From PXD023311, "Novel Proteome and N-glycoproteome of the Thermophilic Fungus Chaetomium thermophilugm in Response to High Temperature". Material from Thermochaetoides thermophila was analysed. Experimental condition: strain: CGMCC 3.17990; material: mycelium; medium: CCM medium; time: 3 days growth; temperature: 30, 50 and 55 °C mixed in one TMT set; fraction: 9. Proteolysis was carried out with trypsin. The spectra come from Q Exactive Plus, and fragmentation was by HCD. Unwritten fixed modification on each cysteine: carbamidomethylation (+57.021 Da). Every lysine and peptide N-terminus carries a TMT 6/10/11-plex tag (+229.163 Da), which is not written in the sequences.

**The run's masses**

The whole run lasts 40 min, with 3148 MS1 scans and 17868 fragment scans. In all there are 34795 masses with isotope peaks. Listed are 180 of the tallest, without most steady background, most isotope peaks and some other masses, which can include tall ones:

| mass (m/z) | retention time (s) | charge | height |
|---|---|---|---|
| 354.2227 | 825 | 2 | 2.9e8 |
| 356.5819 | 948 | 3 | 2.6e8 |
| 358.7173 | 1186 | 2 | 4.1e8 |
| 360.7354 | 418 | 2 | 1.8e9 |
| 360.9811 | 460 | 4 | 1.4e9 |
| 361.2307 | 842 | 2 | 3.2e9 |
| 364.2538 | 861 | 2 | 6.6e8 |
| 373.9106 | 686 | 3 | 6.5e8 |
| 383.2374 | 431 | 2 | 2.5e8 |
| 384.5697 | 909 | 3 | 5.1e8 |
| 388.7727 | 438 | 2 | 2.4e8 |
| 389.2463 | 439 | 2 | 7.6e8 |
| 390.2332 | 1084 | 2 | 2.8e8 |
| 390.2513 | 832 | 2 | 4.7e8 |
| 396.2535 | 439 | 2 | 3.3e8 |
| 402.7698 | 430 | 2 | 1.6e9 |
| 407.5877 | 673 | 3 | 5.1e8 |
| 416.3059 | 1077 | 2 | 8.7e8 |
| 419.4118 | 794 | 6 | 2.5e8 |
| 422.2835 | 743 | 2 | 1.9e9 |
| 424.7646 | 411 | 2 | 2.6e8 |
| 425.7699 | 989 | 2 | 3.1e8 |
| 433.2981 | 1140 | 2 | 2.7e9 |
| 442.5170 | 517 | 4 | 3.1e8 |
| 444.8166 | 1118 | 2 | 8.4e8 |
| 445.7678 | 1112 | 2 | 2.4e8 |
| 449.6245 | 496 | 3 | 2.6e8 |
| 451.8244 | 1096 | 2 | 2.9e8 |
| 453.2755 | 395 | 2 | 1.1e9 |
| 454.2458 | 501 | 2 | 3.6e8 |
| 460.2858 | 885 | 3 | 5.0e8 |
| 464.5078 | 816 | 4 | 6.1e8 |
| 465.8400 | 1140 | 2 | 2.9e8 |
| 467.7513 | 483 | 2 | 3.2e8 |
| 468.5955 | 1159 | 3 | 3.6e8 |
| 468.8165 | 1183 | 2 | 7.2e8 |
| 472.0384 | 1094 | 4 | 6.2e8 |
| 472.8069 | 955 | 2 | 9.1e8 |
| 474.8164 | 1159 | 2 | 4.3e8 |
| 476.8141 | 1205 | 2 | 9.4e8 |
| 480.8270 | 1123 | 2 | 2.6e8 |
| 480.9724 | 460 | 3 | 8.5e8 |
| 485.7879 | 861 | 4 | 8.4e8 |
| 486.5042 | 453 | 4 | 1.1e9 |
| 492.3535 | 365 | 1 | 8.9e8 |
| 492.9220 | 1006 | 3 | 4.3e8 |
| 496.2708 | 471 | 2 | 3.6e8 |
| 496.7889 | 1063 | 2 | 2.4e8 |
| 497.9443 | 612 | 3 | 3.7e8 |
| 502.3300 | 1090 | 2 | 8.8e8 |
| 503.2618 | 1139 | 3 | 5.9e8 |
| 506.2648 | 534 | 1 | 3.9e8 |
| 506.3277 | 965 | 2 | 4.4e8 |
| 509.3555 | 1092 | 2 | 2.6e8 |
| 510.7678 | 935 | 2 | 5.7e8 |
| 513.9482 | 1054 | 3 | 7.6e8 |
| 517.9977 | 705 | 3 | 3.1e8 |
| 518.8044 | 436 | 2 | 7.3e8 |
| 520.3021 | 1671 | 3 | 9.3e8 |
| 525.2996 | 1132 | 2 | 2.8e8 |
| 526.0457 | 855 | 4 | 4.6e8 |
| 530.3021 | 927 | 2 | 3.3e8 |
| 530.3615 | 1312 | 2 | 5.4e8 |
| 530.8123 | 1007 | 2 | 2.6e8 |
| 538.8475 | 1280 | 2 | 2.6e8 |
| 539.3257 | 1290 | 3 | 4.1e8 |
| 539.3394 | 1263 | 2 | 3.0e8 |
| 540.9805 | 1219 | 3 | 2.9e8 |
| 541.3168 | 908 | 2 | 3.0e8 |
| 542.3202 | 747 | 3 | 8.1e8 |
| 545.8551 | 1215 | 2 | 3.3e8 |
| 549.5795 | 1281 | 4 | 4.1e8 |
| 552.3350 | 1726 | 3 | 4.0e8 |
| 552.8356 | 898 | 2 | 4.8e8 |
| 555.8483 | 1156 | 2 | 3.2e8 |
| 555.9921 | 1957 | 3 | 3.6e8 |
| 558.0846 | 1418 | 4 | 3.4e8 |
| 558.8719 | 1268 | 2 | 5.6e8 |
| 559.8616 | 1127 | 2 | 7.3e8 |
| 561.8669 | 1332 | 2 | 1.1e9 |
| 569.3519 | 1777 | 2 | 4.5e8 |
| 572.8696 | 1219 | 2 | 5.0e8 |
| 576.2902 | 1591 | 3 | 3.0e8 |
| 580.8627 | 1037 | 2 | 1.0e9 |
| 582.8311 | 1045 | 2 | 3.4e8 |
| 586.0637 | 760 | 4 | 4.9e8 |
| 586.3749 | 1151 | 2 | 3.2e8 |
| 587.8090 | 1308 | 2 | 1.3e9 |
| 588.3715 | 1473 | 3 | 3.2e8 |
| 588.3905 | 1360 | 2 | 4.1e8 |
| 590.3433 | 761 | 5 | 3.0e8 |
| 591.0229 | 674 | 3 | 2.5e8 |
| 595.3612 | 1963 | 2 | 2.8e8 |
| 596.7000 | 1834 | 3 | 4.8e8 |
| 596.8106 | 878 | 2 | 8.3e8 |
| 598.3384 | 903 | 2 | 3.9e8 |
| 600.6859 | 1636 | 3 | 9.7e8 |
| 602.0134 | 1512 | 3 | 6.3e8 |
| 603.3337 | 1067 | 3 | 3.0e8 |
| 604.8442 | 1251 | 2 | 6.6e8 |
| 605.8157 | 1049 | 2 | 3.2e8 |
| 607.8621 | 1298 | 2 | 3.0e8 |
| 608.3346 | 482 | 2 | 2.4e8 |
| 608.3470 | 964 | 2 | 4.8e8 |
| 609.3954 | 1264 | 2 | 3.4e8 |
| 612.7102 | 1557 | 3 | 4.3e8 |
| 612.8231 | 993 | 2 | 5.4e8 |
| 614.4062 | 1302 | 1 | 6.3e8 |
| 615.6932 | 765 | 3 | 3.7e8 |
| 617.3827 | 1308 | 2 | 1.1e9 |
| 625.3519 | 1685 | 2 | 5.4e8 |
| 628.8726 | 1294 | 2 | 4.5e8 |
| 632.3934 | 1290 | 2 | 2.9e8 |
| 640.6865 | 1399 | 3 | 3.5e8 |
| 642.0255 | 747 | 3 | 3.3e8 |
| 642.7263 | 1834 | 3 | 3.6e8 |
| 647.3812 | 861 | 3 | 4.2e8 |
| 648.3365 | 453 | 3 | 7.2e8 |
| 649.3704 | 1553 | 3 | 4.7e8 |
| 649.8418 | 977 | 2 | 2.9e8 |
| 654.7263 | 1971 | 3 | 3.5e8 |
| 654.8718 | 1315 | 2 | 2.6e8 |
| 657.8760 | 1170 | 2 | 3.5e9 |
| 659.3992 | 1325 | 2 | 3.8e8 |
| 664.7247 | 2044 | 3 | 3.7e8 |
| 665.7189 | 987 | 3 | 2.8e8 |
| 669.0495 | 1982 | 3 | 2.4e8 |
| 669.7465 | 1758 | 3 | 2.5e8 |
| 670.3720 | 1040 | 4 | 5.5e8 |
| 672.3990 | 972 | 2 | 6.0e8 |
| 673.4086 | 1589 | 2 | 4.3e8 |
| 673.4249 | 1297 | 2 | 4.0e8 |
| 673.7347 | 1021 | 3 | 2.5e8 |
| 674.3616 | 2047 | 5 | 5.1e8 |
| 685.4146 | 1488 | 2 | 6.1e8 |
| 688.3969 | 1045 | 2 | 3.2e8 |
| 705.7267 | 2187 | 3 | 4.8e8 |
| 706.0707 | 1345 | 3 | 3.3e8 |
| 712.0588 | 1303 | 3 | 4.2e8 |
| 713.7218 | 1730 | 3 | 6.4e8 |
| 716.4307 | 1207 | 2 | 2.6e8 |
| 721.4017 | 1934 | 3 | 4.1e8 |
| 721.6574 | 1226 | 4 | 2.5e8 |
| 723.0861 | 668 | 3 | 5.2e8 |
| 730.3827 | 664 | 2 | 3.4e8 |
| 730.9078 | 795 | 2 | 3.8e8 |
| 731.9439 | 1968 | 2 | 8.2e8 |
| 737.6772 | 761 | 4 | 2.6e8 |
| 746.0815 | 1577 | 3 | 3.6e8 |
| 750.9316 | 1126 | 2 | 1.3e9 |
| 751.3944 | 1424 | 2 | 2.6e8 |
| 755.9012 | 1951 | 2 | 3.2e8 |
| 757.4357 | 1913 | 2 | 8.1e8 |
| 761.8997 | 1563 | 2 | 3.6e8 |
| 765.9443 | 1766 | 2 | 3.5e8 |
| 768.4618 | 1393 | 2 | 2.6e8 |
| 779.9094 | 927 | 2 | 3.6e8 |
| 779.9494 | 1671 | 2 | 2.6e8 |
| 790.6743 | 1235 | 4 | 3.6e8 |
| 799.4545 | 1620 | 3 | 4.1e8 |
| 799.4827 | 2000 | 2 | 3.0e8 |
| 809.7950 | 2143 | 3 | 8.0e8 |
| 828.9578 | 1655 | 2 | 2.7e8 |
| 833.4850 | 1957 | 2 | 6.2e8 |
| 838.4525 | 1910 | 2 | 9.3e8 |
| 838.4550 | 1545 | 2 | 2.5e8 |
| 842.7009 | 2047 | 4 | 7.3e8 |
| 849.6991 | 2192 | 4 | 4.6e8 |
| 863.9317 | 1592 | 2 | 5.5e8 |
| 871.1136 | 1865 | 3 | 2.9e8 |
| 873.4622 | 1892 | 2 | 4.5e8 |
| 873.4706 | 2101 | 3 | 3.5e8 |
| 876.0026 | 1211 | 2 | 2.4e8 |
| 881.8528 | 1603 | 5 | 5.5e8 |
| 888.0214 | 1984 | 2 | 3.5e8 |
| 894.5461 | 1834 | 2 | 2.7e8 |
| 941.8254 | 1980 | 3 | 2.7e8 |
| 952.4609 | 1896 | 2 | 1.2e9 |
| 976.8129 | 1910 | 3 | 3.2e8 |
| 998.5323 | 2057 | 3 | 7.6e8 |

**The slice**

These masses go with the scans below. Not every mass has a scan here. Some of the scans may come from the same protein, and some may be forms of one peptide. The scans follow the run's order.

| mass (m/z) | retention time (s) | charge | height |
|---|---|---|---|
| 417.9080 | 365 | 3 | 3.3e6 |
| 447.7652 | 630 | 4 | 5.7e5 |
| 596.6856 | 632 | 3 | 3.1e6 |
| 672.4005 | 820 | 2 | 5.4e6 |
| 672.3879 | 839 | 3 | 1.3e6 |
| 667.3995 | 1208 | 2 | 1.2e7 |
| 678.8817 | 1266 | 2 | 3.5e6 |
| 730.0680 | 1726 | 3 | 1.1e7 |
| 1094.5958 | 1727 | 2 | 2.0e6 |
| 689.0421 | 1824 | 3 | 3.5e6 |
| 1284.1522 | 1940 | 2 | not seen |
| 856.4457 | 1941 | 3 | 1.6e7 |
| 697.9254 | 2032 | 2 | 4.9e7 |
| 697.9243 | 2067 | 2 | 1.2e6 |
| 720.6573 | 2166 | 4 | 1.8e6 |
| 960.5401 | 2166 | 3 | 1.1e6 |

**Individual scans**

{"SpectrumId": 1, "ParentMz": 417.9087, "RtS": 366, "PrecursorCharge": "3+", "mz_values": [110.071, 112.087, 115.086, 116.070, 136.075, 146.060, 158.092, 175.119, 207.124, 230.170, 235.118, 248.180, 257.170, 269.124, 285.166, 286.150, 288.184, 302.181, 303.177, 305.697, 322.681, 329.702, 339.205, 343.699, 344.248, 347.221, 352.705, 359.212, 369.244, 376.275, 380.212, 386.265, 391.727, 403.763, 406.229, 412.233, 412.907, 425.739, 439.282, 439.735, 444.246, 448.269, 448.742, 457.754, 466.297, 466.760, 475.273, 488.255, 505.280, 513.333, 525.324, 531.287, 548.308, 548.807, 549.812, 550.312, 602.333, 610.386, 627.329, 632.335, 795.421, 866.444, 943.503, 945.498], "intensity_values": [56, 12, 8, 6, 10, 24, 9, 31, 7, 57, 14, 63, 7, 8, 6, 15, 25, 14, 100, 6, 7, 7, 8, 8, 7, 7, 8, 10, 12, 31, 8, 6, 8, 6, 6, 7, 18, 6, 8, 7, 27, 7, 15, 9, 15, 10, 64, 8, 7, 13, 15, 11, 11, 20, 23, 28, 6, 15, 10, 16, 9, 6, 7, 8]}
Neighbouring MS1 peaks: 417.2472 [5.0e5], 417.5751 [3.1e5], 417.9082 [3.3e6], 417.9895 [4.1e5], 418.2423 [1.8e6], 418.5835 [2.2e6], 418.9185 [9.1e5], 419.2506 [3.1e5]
Matches: {"RPHTLDQR": 0.90}
Protein: Pantoate--beta-alanine ligase (CTHT_0031170, G0S4J3, Chaetomium thermophilum)
Explained peaks:
175.119 → y1
303.177 → y2
531.287 → y4
632.335 → y5
866.444 → y7
475.273 → b6 2+
158.092 → y1-NH3
285.166 → y2-H2O
286.150 → y2-NH3
466.297 → b2-NH3
302.181 → b3-NH3 2+
352.705 → b4-NH3 2+
466.760 → b6-NH3 2+
412.233 → prec-NH3 3+
110.071 → imm(H)
112.087 → imm(R-NH3)
230.170 → tag ion

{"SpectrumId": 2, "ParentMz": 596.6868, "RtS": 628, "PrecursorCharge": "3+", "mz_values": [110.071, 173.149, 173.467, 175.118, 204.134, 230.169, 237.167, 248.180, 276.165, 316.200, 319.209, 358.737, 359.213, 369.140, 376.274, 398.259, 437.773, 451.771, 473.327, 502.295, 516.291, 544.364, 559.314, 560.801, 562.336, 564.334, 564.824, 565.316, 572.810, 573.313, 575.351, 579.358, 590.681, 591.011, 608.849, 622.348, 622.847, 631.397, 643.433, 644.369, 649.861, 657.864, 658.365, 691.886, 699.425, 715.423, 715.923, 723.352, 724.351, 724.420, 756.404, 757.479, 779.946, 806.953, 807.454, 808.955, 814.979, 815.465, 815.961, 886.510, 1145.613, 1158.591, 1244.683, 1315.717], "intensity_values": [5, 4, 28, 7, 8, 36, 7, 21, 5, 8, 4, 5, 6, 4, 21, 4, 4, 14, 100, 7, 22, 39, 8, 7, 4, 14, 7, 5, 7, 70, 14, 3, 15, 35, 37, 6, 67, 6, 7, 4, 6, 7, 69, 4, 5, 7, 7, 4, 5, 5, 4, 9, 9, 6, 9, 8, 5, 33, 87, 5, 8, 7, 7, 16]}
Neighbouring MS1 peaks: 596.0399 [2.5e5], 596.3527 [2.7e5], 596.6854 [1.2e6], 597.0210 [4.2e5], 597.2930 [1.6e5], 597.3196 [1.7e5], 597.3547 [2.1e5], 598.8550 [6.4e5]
Matches: {"EKGEENVAPK": 0.99}
Protein: Uracil-DNA glycosylase (UNG1, G0SCJ1, Chaetomium thermophilum)
Explained peaks:
376.274 → y1
473.327 → y2
237.167 → y2 2+
544.364 → y3
643.433 → y4
757.479 → y5
886.510 → y6
715.423 → y9 2+
359.213 → b1
358.737 → b2 2+
451.771 → b4 2+
516.291 → b5 2+
1145.613 → b6
573.313 → b6 2+
1244.683 → b7
622.847 → b7 2+
1315.717 → b8
658.365 → b8 2+
590.681 → prec-H2O 3+
591.011 → prec-NH3 3+
230.169 → tag ion
715.923 → y9 2+ iso1

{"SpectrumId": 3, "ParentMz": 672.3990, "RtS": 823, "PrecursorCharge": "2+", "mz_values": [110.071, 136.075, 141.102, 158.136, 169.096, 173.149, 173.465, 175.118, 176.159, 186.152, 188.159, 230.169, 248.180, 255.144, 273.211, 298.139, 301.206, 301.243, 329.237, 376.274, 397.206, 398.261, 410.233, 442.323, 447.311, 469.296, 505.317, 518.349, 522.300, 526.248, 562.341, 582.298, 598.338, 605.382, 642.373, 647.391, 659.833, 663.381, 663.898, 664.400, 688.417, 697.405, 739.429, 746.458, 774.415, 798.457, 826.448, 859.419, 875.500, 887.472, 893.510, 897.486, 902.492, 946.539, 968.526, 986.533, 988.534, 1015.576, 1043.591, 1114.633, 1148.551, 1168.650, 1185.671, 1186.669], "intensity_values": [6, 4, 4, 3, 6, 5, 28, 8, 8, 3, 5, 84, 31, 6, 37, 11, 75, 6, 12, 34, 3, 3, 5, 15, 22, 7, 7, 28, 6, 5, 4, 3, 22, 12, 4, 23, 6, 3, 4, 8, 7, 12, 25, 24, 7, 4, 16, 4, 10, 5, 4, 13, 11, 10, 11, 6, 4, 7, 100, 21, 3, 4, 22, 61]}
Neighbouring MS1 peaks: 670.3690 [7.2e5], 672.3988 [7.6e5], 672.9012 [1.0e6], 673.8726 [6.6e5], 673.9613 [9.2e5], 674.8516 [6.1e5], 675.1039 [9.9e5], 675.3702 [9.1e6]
Matches: {"APAEVEAAK": 0.99}
Protein: Ring-like domain-containing protein (CTHT_0038160, G0S8A8, Chaetomium thermophilum)
Explained peaks:
376.274 → y1
447.311 → y2
518.349 → y3
647.391 → y4
746.458 → y5
875.500 → y6
946.539 → y7
1043.591 → y8
522.300 → y8 2+
301.206 → b1
398.261 → b2
469.296 → b3
598.338 → b4
697.405 → b5
826.448 → b6
897.486 → b7
968.526 → b8
273.211 → a1
798.457 → a6
141.102 → int. PA-CO
169.096 → int. PA
298.139 → int. PAE
397.206 → int. PAEV
526.248 → int. PAEVE
230.169 → tag ion

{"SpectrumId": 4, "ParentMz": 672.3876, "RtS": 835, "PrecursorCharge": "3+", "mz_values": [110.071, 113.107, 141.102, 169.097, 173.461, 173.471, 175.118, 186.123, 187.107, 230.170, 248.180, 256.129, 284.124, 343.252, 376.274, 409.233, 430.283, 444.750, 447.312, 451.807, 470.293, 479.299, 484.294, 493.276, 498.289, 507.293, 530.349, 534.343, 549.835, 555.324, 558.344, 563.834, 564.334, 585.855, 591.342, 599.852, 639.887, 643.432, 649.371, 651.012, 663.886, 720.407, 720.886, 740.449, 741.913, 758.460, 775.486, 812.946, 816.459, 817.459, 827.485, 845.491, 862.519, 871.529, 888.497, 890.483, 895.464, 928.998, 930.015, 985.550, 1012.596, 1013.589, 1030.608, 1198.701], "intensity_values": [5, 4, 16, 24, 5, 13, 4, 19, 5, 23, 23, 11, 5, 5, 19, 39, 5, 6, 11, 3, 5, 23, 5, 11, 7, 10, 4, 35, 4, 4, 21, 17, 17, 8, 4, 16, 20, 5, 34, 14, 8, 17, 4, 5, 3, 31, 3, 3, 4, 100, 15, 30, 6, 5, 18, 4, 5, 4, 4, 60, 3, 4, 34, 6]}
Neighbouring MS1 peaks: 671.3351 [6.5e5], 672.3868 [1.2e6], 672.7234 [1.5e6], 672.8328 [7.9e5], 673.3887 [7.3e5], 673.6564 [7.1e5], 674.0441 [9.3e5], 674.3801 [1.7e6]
Matches: unassigned

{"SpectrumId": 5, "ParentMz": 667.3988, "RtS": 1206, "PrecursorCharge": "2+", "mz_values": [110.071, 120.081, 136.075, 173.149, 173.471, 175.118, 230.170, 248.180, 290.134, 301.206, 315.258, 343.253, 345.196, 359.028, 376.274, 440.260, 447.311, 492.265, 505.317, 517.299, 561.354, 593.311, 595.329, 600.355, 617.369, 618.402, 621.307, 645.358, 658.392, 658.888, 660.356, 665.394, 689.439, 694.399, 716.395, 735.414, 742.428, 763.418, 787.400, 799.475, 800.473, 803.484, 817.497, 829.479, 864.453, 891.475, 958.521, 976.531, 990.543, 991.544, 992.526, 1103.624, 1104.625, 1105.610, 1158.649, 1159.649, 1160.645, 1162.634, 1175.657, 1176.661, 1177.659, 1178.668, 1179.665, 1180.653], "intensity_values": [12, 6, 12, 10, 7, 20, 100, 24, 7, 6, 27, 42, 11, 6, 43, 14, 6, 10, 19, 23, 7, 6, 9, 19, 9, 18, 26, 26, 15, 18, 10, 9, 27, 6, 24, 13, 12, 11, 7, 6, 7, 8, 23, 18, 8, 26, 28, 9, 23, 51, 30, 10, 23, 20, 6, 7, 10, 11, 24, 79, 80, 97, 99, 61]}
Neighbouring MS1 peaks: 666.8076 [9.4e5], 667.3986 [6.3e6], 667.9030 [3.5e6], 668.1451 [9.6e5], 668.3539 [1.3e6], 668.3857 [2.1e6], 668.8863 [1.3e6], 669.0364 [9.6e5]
Matches: {"AETEARAK": 0.45}
Explained peaks:
376.274 → y1
447.311 → y2
803.484 → y5
517.299 → y7 2+
301.206 → b1
958.521 → b7
658.392 → prec-H2O 2+
658.888 → prec-NH3 2+
230.170 → tag ion

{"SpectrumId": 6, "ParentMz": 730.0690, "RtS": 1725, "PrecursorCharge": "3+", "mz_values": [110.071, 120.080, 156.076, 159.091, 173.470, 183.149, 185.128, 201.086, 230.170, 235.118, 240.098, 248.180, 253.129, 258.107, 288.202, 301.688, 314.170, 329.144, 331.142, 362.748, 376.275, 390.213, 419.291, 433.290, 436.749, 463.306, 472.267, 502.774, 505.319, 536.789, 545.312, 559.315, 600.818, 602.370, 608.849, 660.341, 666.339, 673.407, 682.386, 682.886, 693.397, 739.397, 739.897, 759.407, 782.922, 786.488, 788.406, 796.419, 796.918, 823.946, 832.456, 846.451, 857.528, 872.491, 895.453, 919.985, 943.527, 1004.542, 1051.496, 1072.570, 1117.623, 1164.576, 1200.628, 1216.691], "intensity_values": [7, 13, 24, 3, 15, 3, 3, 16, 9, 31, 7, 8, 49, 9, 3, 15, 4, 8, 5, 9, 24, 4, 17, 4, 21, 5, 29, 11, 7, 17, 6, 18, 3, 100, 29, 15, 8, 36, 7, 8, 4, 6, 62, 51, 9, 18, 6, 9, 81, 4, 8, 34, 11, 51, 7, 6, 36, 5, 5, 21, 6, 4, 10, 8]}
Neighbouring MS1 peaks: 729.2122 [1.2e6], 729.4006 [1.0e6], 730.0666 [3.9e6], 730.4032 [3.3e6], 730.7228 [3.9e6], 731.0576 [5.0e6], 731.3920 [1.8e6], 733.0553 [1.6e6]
Matches: {"VTDDVLAEQMALAPEK": 0.99}
Protein: Pantoate--beta-alanine ligase (CTHT_0031170, G0S4J3, Chaetomium thermophilum)
Explained peaks:
376.275 → y1
505.319 → y2
602.370 → y3
301.688 → y3 2+
673.407 → y4
786.488 → y5
857.528 → y6
545.312 → b3
660.341 → b4
759.407 → b5
872.491 → b6
943.527 → b7
1072.570 → b8
1200.628 → b9
314.170 → int. LAE
329.144 → int. AEQ
331.142 → int. QMA
230.170 → tag ion

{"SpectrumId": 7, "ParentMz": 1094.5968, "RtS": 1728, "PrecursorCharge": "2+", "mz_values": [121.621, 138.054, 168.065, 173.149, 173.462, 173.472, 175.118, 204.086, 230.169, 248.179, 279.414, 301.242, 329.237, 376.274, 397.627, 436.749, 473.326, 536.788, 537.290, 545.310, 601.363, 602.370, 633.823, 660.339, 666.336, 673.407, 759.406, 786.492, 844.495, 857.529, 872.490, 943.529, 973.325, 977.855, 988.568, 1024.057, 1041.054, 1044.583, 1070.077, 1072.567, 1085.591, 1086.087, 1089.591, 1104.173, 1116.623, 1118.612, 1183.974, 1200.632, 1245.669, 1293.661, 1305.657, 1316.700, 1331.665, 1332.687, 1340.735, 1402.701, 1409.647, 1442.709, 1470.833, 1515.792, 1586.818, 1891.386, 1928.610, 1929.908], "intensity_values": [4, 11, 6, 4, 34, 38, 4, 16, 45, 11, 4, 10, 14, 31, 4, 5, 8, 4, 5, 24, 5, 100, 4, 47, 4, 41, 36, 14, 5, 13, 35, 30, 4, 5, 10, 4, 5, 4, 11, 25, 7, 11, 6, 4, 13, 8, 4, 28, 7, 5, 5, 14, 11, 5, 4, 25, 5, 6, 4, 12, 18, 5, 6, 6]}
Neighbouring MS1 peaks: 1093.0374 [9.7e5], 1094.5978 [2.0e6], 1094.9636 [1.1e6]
Same neutral mass as scan 6, in a different charge state and at about the same time. Recurring here: that scan's b7, b8, b9, y1, y3, y4, y5 and y6.
Matches: {"VTDDVLAEQMALAPEK": 0.99}
Protein: Pantoate--beta-alanine ligase (CTHT_0031170, G0S4J3, Chaetomium thermophilum)
Explained peaks:
376.274 → y1
602.370 → y3
673.407 → y4
786.492 → y5
857.529 → y6
988.568 → y7
1116.623 → y8
1245.669 → y9
1316.700 → y10
329.237 → b1
545.310 → b3
660.339 → b4
759.406 → b5
872.490 → b6
943.529 → b7
1072.567 → b8
1200.632 → b9
1331.665 → b10
1402.701 → b11
1515.792 → b12
1586.818 → b13
301.242 → a1
844.495 → a6
1085.591 → prec-H2O 2+
1086.087 → prec-NH3 2+
230.169 → tag ion

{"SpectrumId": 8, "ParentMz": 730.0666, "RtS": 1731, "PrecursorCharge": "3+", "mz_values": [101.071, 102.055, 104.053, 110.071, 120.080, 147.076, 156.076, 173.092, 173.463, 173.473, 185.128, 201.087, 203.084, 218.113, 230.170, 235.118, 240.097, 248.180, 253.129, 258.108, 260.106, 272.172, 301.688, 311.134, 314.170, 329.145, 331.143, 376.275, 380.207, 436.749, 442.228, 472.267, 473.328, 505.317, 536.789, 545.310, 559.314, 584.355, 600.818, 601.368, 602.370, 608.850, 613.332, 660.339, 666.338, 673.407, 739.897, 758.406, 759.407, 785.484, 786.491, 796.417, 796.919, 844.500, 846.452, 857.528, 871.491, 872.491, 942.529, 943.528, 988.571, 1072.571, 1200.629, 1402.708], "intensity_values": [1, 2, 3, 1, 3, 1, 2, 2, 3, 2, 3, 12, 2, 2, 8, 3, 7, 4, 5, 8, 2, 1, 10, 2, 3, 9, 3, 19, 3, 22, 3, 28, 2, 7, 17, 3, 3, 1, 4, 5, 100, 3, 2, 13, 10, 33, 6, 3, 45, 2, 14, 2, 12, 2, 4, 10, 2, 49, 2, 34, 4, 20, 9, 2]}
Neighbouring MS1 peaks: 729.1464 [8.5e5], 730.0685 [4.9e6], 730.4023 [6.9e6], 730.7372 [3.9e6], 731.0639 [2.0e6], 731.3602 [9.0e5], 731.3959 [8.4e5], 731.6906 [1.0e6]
The same neutral mass as scan 7, at another charge and at about the same time. Recurring here: that scan's b9, b11, y1, y3, y4, y5, y6 and y7.
Matches: {"VTDDVLAEQMALAPEK": 0.99}
Protein: Pantoate--beta-alanine ligase (CTHT_0031170, G0S4J3, Chaetomium thermophilum)
Explained peaks:
376.275 → y1
505.317 → y2
602.370 → y3
301.688 → y3 2+
673.407 → y4
786.491 → y5
857.528 → y6
988.571 → y7
545.310 → b3
660.339 → b4
759.407 → b5
872.491 → b6
943.528 → b7
1072.571 → b8
1200.629 → b9
1402.708 → b11
584.355 → y3-H2O
844.500 → a6
173.092 → int. AE-CO
185.128 → int. LA
201.087 → int. AE
203.084 → int. MA
240.097 → int. EQ-H2O
258.108 → int. EQ
260.106 → int. QM
311.134 → int. AEQ-H2O
314.170 → int. LAE
329.145 → int. AEQ
331.143 → int. QMA
442.228 → int. LAEQ
101.071 → imm(Q)
102.055 → imm(E)
104.053 → imm(M)
230.170 → tag ion

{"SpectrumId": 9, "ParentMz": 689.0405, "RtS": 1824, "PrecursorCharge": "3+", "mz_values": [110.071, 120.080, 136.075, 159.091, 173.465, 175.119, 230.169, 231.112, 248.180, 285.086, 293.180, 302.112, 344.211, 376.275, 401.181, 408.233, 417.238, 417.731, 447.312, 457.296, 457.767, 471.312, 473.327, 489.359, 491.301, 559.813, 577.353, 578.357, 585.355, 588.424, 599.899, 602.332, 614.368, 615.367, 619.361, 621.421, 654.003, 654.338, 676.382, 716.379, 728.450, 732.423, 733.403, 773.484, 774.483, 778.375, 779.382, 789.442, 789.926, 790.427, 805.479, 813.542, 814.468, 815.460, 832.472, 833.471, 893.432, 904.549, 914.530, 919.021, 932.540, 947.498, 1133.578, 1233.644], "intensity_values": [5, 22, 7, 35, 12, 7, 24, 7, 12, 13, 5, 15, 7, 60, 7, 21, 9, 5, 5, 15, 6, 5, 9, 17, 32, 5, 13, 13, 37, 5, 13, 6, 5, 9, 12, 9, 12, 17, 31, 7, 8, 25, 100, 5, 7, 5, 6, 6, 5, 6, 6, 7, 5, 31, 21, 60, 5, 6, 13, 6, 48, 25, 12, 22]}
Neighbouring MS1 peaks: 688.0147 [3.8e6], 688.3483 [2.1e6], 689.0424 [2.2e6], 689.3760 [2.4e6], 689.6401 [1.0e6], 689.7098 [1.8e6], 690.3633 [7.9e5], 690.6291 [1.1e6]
Matches: {"NIQFTVWDVGGQDK": 0.99}
Protein: ADP-ribosylation factor (CTHT_0058060, G0SCQ5, Chaetomium thermophilum)
Explained peaks:
376.275 → y1
491.301 → y2
619.361 → y3
676.382 → y4
733.403 → y5
832.472 → y6
947.498 → y7
1133.578 → y8
344.211 → b1
457.296 → b2
585.355 → b3
732.423 → b4
833.471 → b5
932.540 → b6
1233.644 → b8
602.332 → y3-NH3
716.379 → y5-NH3
814.468 → y6-H2O
815.460 → b5-H2O
914.530 → b6-H2O
805.479 → a5
904.549 → a6
302.112 → int. WD
401.181 → int. VWD
120.080 → imm(F)
159.091 → imm(W)
230.169 → tag ion

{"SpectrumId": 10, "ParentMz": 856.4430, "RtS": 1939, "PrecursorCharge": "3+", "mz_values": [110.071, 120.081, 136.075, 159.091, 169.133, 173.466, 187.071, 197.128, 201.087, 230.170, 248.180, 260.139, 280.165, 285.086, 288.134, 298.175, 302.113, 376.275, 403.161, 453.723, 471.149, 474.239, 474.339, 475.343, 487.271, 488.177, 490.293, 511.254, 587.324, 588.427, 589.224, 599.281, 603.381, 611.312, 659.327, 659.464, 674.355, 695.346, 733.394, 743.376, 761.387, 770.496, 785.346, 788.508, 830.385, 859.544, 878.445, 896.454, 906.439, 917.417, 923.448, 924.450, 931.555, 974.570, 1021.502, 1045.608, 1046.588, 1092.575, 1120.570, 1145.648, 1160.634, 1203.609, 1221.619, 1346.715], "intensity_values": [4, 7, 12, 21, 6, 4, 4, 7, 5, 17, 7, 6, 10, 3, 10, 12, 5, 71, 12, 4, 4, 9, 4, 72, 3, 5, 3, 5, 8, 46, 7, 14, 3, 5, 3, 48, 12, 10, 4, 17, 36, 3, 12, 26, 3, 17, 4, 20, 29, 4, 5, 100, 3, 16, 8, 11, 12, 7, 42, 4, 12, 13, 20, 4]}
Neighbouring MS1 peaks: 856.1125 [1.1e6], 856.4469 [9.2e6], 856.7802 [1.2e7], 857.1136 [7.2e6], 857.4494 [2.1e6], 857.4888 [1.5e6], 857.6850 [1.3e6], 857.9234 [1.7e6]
Matches: {"EDLSSYPVTWDADAEALVK": 0.99}
Protein: Pantoate--beta-alanine ligase (CTHT_0031170, G0S4J3, Chaetomium thermophilum)
Explained peaks:
376.275 → y1
475.343 → y2
588.427 → y3
659.464 → y4
788.508 → y5
859.544 → y6
974.570 → y7
1045.608 → y8
1160.634 → y9
1346.715 → y10
474.239 → b2
587.324 → b3
674.355 → b4
761.387 → b5
924.450 → b6
1021.502 → b7
1120.570 → b8
1221.619 → b9
770.496 → y5-H2O
743.376 → b5-H2O
906.439 → b6-H2O
1203.609 → b9-H2O
733.394 → a5
896.454 → a6
1092.575 → a8
169.133 → int. PV-CO
187.071 → int. DA
197.128 → int. PV
201.087 → int. AE
260.139 → int. TW-CO
280.165 → int. PVT-H2O
288.134 → int. TW
298.175 → int. PVT
302.113 → int. WD
403.161 → int. TWD
488.177 → int. WDAD
599.281 → int. PVTWD
136.075 → imm(Y)
159.091 → imm(W)
230.170 → tag ion

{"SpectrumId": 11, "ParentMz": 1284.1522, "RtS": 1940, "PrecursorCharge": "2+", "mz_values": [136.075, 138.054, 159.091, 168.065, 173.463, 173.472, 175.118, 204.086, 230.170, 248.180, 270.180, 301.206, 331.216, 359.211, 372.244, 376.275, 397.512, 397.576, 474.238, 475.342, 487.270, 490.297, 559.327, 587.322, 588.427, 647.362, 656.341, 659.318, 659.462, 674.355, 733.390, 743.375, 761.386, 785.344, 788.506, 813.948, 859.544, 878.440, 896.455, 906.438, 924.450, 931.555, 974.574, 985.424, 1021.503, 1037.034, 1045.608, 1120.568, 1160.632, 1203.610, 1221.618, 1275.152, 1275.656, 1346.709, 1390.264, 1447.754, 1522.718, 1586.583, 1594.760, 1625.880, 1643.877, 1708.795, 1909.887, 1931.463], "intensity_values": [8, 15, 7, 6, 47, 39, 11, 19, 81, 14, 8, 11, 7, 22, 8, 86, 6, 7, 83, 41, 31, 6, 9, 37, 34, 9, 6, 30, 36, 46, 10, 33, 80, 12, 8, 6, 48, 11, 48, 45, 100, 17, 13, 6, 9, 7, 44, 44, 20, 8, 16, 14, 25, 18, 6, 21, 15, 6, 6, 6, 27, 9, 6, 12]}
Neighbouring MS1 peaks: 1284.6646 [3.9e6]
The same neutral mass as scan 10, in a different charge state and at about the same time. Recurring here: that scan's y3, y4, y5, y6, y7, y8, y9 and y10.
Matches: {"EDLSSYPVTWDADAEALVK": 0.90}
Protein: Pantoate--beta-alanine ligase (CTHT_0031170, G0S4J3, Chaetomium thermophilum)
Explained peaks:
376.275 → y1
475.342 → y2
588.427 → y3
659.462 → y4
788.506 → y5
859.544 → y6
974.574 → y7
1045.608 → y8
1160.632 → y9
1346.709 → y10
1447.754 → y11
1643.877 → y13
359.211 → b1
474.238 → b2
587.322 → b3
674.355 → b4
761.386 → b5
924.450 → b6
1021.503 → b7
1120.568 → b8
1221.618 → b9
1522.718 → b11
1708.795 → b13
1625.880 → y13-H2O
656.341 → b4-H2O
743.375 → b5-H2O
906.438 → b6-H2O
1203.610 → b9-H2O
331.216 → a1
559.327 → a3
733.390 → a5
896.455 → a6
1275.152 → prec-H2O 2+
1275.656 → prec-NH3 2+
136.075 → imm(Y)
159.091 → imm(W)
230.170 → tag ion

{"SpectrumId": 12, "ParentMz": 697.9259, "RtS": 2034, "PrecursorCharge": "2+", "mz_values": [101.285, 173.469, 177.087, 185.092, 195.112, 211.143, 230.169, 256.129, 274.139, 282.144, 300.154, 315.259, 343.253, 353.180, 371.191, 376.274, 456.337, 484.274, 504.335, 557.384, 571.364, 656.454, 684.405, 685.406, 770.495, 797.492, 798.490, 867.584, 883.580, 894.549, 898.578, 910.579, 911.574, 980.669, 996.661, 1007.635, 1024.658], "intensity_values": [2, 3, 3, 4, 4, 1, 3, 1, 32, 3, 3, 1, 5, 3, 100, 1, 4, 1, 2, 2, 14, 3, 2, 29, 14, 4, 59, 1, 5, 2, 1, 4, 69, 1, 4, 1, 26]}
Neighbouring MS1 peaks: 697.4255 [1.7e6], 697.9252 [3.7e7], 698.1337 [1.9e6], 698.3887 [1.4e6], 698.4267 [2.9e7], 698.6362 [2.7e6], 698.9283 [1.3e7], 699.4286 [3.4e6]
Matches: {"LIDNIIIPPSA": 0.99}
Protein: Pantoate--beta-alanine ligase (CTHT_0031170, G0S4J3, Chaetomium thermophilum)
Explained peaks:
177.087 → y2
274.139 → y3
371.191 → y4
484.274 → y5
343.253 → b1
456.337 → b2
571.364 → b3
685.406 → b4
798.490 → b5
911.574 → b6
1024.658 → b7
256.129 → y3-H2O
353.180 → y4-H2O
894.549 → b6-NH3
1007.635 → b7-NH3
315.259 → a1
770.495 → a5
883.580 → a6
996.661 → a7
185.092 → int. PS
195.112 → int. PP
211.143 → int. IP
282.144 → int. PPS
230.169 → tag ion

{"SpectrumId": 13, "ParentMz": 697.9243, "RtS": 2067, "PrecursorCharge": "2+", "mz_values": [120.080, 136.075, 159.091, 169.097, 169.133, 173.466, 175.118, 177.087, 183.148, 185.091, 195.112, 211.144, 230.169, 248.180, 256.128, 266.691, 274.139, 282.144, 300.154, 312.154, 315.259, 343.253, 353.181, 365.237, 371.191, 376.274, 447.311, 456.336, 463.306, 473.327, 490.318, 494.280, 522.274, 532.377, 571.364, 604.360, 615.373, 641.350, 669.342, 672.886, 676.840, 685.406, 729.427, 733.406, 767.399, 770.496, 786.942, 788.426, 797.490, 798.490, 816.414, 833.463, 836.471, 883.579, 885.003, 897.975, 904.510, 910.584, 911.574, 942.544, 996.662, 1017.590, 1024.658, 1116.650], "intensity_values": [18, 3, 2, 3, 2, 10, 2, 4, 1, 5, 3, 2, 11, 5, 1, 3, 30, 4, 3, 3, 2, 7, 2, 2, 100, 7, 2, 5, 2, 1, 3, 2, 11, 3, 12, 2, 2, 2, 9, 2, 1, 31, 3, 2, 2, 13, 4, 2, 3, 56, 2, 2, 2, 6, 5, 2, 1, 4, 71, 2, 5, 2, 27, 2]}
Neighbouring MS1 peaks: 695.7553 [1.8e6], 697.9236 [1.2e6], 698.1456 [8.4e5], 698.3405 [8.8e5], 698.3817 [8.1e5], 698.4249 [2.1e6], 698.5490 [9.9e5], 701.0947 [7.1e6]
The same precursor as scan 12. The peaks in common include scan 12's b3, b4, b5, b6, b7, y2, y3 and y4.
Matches: {"LIDNIIIPPSA": 0.99}
Protein: Pantoate--beta-alanine ligase (CTHT_0031170, G0S4J3, Chaetomium thermophilum)
Explained peaks:
177.087 → y2
274.139 → y3
371.191 → y4
343.253 → b1
456.336 → b2
571.364 → b3
685.406 → b4
798.490 → b5
911.574 → b6
1024.658 → b7
256.128 → y3-H2O
353.181 → y4-H2O
315.259 → a1
770.496 → a5
883.579 → a6
996.662 → a7
183.148 → int. IP-CO
185.091 → int. PS
195.112 → int. PP
211.144 → int. IP
282.144 → int. PPS
230.169 → tag ion

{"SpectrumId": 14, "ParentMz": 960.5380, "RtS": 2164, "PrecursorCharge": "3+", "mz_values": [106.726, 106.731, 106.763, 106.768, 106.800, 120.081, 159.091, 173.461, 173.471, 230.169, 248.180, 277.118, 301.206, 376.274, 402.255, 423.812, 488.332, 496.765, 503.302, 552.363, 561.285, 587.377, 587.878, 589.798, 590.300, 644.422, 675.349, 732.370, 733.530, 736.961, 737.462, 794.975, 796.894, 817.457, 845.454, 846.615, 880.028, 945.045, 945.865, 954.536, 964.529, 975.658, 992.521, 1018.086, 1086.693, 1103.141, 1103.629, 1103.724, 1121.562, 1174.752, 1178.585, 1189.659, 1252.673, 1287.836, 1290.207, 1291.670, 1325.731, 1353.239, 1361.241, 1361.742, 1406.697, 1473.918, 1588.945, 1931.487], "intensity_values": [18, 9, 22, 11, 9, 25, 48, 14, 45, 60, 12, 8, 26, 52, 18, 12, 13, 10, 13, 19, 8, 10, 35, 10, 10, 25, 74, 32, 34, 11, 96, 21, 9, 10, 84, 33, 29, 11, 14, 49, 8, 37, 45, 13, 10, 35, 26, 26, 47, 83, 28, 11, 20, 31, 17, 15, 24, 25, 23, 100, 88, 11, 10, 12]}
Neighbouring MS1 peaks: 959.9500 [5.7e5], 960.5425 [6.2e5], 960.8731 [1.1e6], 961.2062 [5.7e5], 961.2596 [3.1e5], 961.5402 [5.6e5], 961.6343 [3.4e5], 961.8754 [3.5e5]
Matches: {"ATTGDGLFEGLDWLAQEIKK": 0.99}
Protein: ADP-ribosylation factor (CTHT_0058060, G0SCQ5, Chaetomium thermophilum)
Explained peaks:
376.274 → y1
733.530 → y2
846.615 → y3
423.812 → y3 2+
975.658 → y4
488.332 → y4 2+
1103.724 → y5
552.363 → y5 2+
1174.752 → y6
587.878 → y6 2+
1287.836 → y7
644.422 → y7 2+
1473.918 → y8
737.462 → y8 2+
1588.945 → y9
794.975 → y9 2+
880.028 → y11 2+
1018.086 → y13 2+
1103.141 → y15 2+
1290.207 → y19 2+
301.206 → b1
402.255 → b2
503.302 → b3
675.349 → b5
732.370 → b6
845.454 → b7
992.521 → b8
1121.562 → b9
1178.585 → b10
1291.670 → b11
1406.697 → b12
1252.673 → b19 2+
1086.693 → y5-NH3
817.457 → a7
964.529 → a8
954.536 → prec-H2O 3+
277.118 → int. FE
120.081 → imm(F)
159.091 → imm(W)
230.169 → tag ion

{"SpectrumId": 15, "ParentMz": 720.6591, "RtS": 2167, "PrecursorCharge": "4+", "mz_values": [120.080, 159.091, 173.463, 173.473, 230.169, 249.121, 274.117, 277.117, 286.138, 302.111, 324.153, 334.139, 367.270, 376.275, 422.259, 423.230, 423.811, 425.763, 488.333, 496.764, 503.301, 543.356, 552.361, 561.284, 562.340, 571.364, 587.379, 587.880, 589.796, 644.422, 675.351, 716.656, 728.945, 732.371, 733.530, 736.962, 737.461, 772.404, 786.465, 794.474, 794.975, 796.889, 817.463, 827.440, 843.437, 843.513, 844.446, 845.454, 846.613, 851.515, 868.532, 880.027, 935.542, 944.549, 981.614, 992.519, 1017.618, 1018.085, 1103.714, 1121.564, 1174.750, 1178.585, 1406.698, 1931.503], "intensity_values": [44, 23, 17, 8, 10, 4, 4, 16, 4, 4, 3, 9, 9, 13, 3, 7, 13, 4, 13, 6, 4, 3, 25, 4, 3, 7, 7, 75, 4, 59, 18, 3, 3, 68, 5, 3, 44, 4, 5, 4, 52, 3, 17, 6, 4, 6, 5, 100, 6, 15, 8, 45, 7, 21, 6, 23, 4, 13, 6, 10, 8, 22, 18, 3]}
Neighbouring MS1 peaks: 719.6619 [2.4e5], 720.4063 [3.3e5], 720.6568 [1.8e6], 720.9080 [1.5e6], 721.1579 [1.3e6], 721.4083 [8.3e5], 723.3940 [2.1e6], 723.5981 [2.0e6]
Same neutral mass as scan 14, at another charge and at about the same time. The peaks in common include that scan's y5 2+, y6, y6 2+, y7 2+, y8 2+, y9 2+, y11 2+ and y13 2+.
Matches: {"ATTGDGLFEGLDWLAQEIKK": 0.99}
Protein: ADP-ribosylation factor (CTHT_0058060, G0SCQ5, Chaetomium thermophilum)
Explained peaks:
376.275 → y1
733.530 → y2
367.270 → y2 2+
846.613 → y3
423.811 → y3 2+
488.333 → y4 2+
1103.714 → y5
552.361 → y5 2+
1174.750 → y6
587.880 → y6 2+
644.422 → y7 2+
737.461 → y8 2+
794.975 → y9 2+
851.515 → y10 2+
880.027 → y11 2+
944.549 → y12 2+
1018.085 → y13 2+
503.301 → b3
675.351 → b5
732.371 → b6
845.454 → b7
992.519 → b8
1121.564 → b9
1178.585 → b10
1406.698 → b12
543.356 → y5-H2O 2+
728.945 → y8-NH3 2+
786.465 → y9-NH3 2+
935.542 → y12-H2O 2+
827.440 → b7-H2O
817.463 → a7
249.121 → int. FE-CO
274.117 → int. DW-CO
277.117 → int. FE
286.138 → int. DGL
302.111 → int. DW
334.139 → int. FEG
120.080 → imm(F)
159.091 → imm(W)
230.169 → tag ion

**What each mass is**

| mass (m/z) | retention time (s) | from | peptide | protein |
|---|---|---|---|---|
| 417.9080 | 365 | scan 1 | RPHTLDQR | Pantoate--beta-alanine ligase (G0S4J3) |
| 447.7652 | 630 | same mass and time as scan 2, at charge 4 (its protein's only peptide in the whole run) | EKGEENVAPK | UNG1 (rests on one peptide) |
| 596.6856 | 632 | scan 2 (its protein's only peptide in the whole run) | EKGEENVAPK | UNG1 (rests on one peptide) |
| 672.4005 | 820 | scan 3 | APAEVEAAK | Ring-like domain-containing protein (G0S8A8) |
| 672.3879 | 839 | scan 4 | unknown | - |
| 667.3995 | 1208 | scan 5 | AETEARAK (only a guess) | - |
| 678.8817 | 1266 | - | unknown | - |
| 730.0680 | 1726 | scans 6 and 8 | VTDDVLAEQMALAPEK | Pantoate--beta-alanine ligase (G0S4J3) |
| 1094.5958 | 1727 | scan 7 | VTDDVLAEQMALAPEK | Pantoate--beta-alanine ligase (G0S4J3) |
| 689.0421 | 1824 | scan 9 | NIQFTVWDVGGQDK | ADP-ribosylation factor (G0SCQ5) |
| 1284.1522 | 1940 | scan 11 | EDLSSYPVTWDADAEALVK | Pantoate--beta-alanine ligase (G0S4J3) |
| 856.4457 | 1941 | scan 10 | EDLSSYPVTWDADAEALVK | Pantoate--beta-alanine ligase (G0S4J3) |
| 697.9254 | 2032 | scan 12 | LIDNIIIPPSA | Pantoate--beta-alanine ligase (G0S4J3) |
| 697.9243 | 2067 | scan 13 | LIDNIIIPPSA | Pantoate--beta-alanine ligase (G0S4J3) |
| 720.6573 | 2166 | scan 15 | ATTGDGLFEGLDWLAQEIKK | ADP-ribosylation factor (G0SCQ5) |
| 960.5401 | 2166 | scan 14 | ATTGDGLFEGLDWLAQEIKK | ADP-ribosylation factor (G0SCQ5) |

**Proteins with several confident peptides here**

- Scans 1, 6, 7, 8, 10, 11, 12 and 13: 4 peptides of Pantoate--beta-alanine ligase (CTHT_0031170, G0S4J3, Chaetomium thermophilum). These scans cover residues 37-44, 88-106, 272-287 and 346-356 of its 356 residues.
- Scans 9, 14 and 15: 2 peptides of ADP-ribosylation factor (CTHT_0058060, G0SCQ5, Chaetomium thermophilum). These scans cover residues 63-76 and 163-182 of its 185 residues.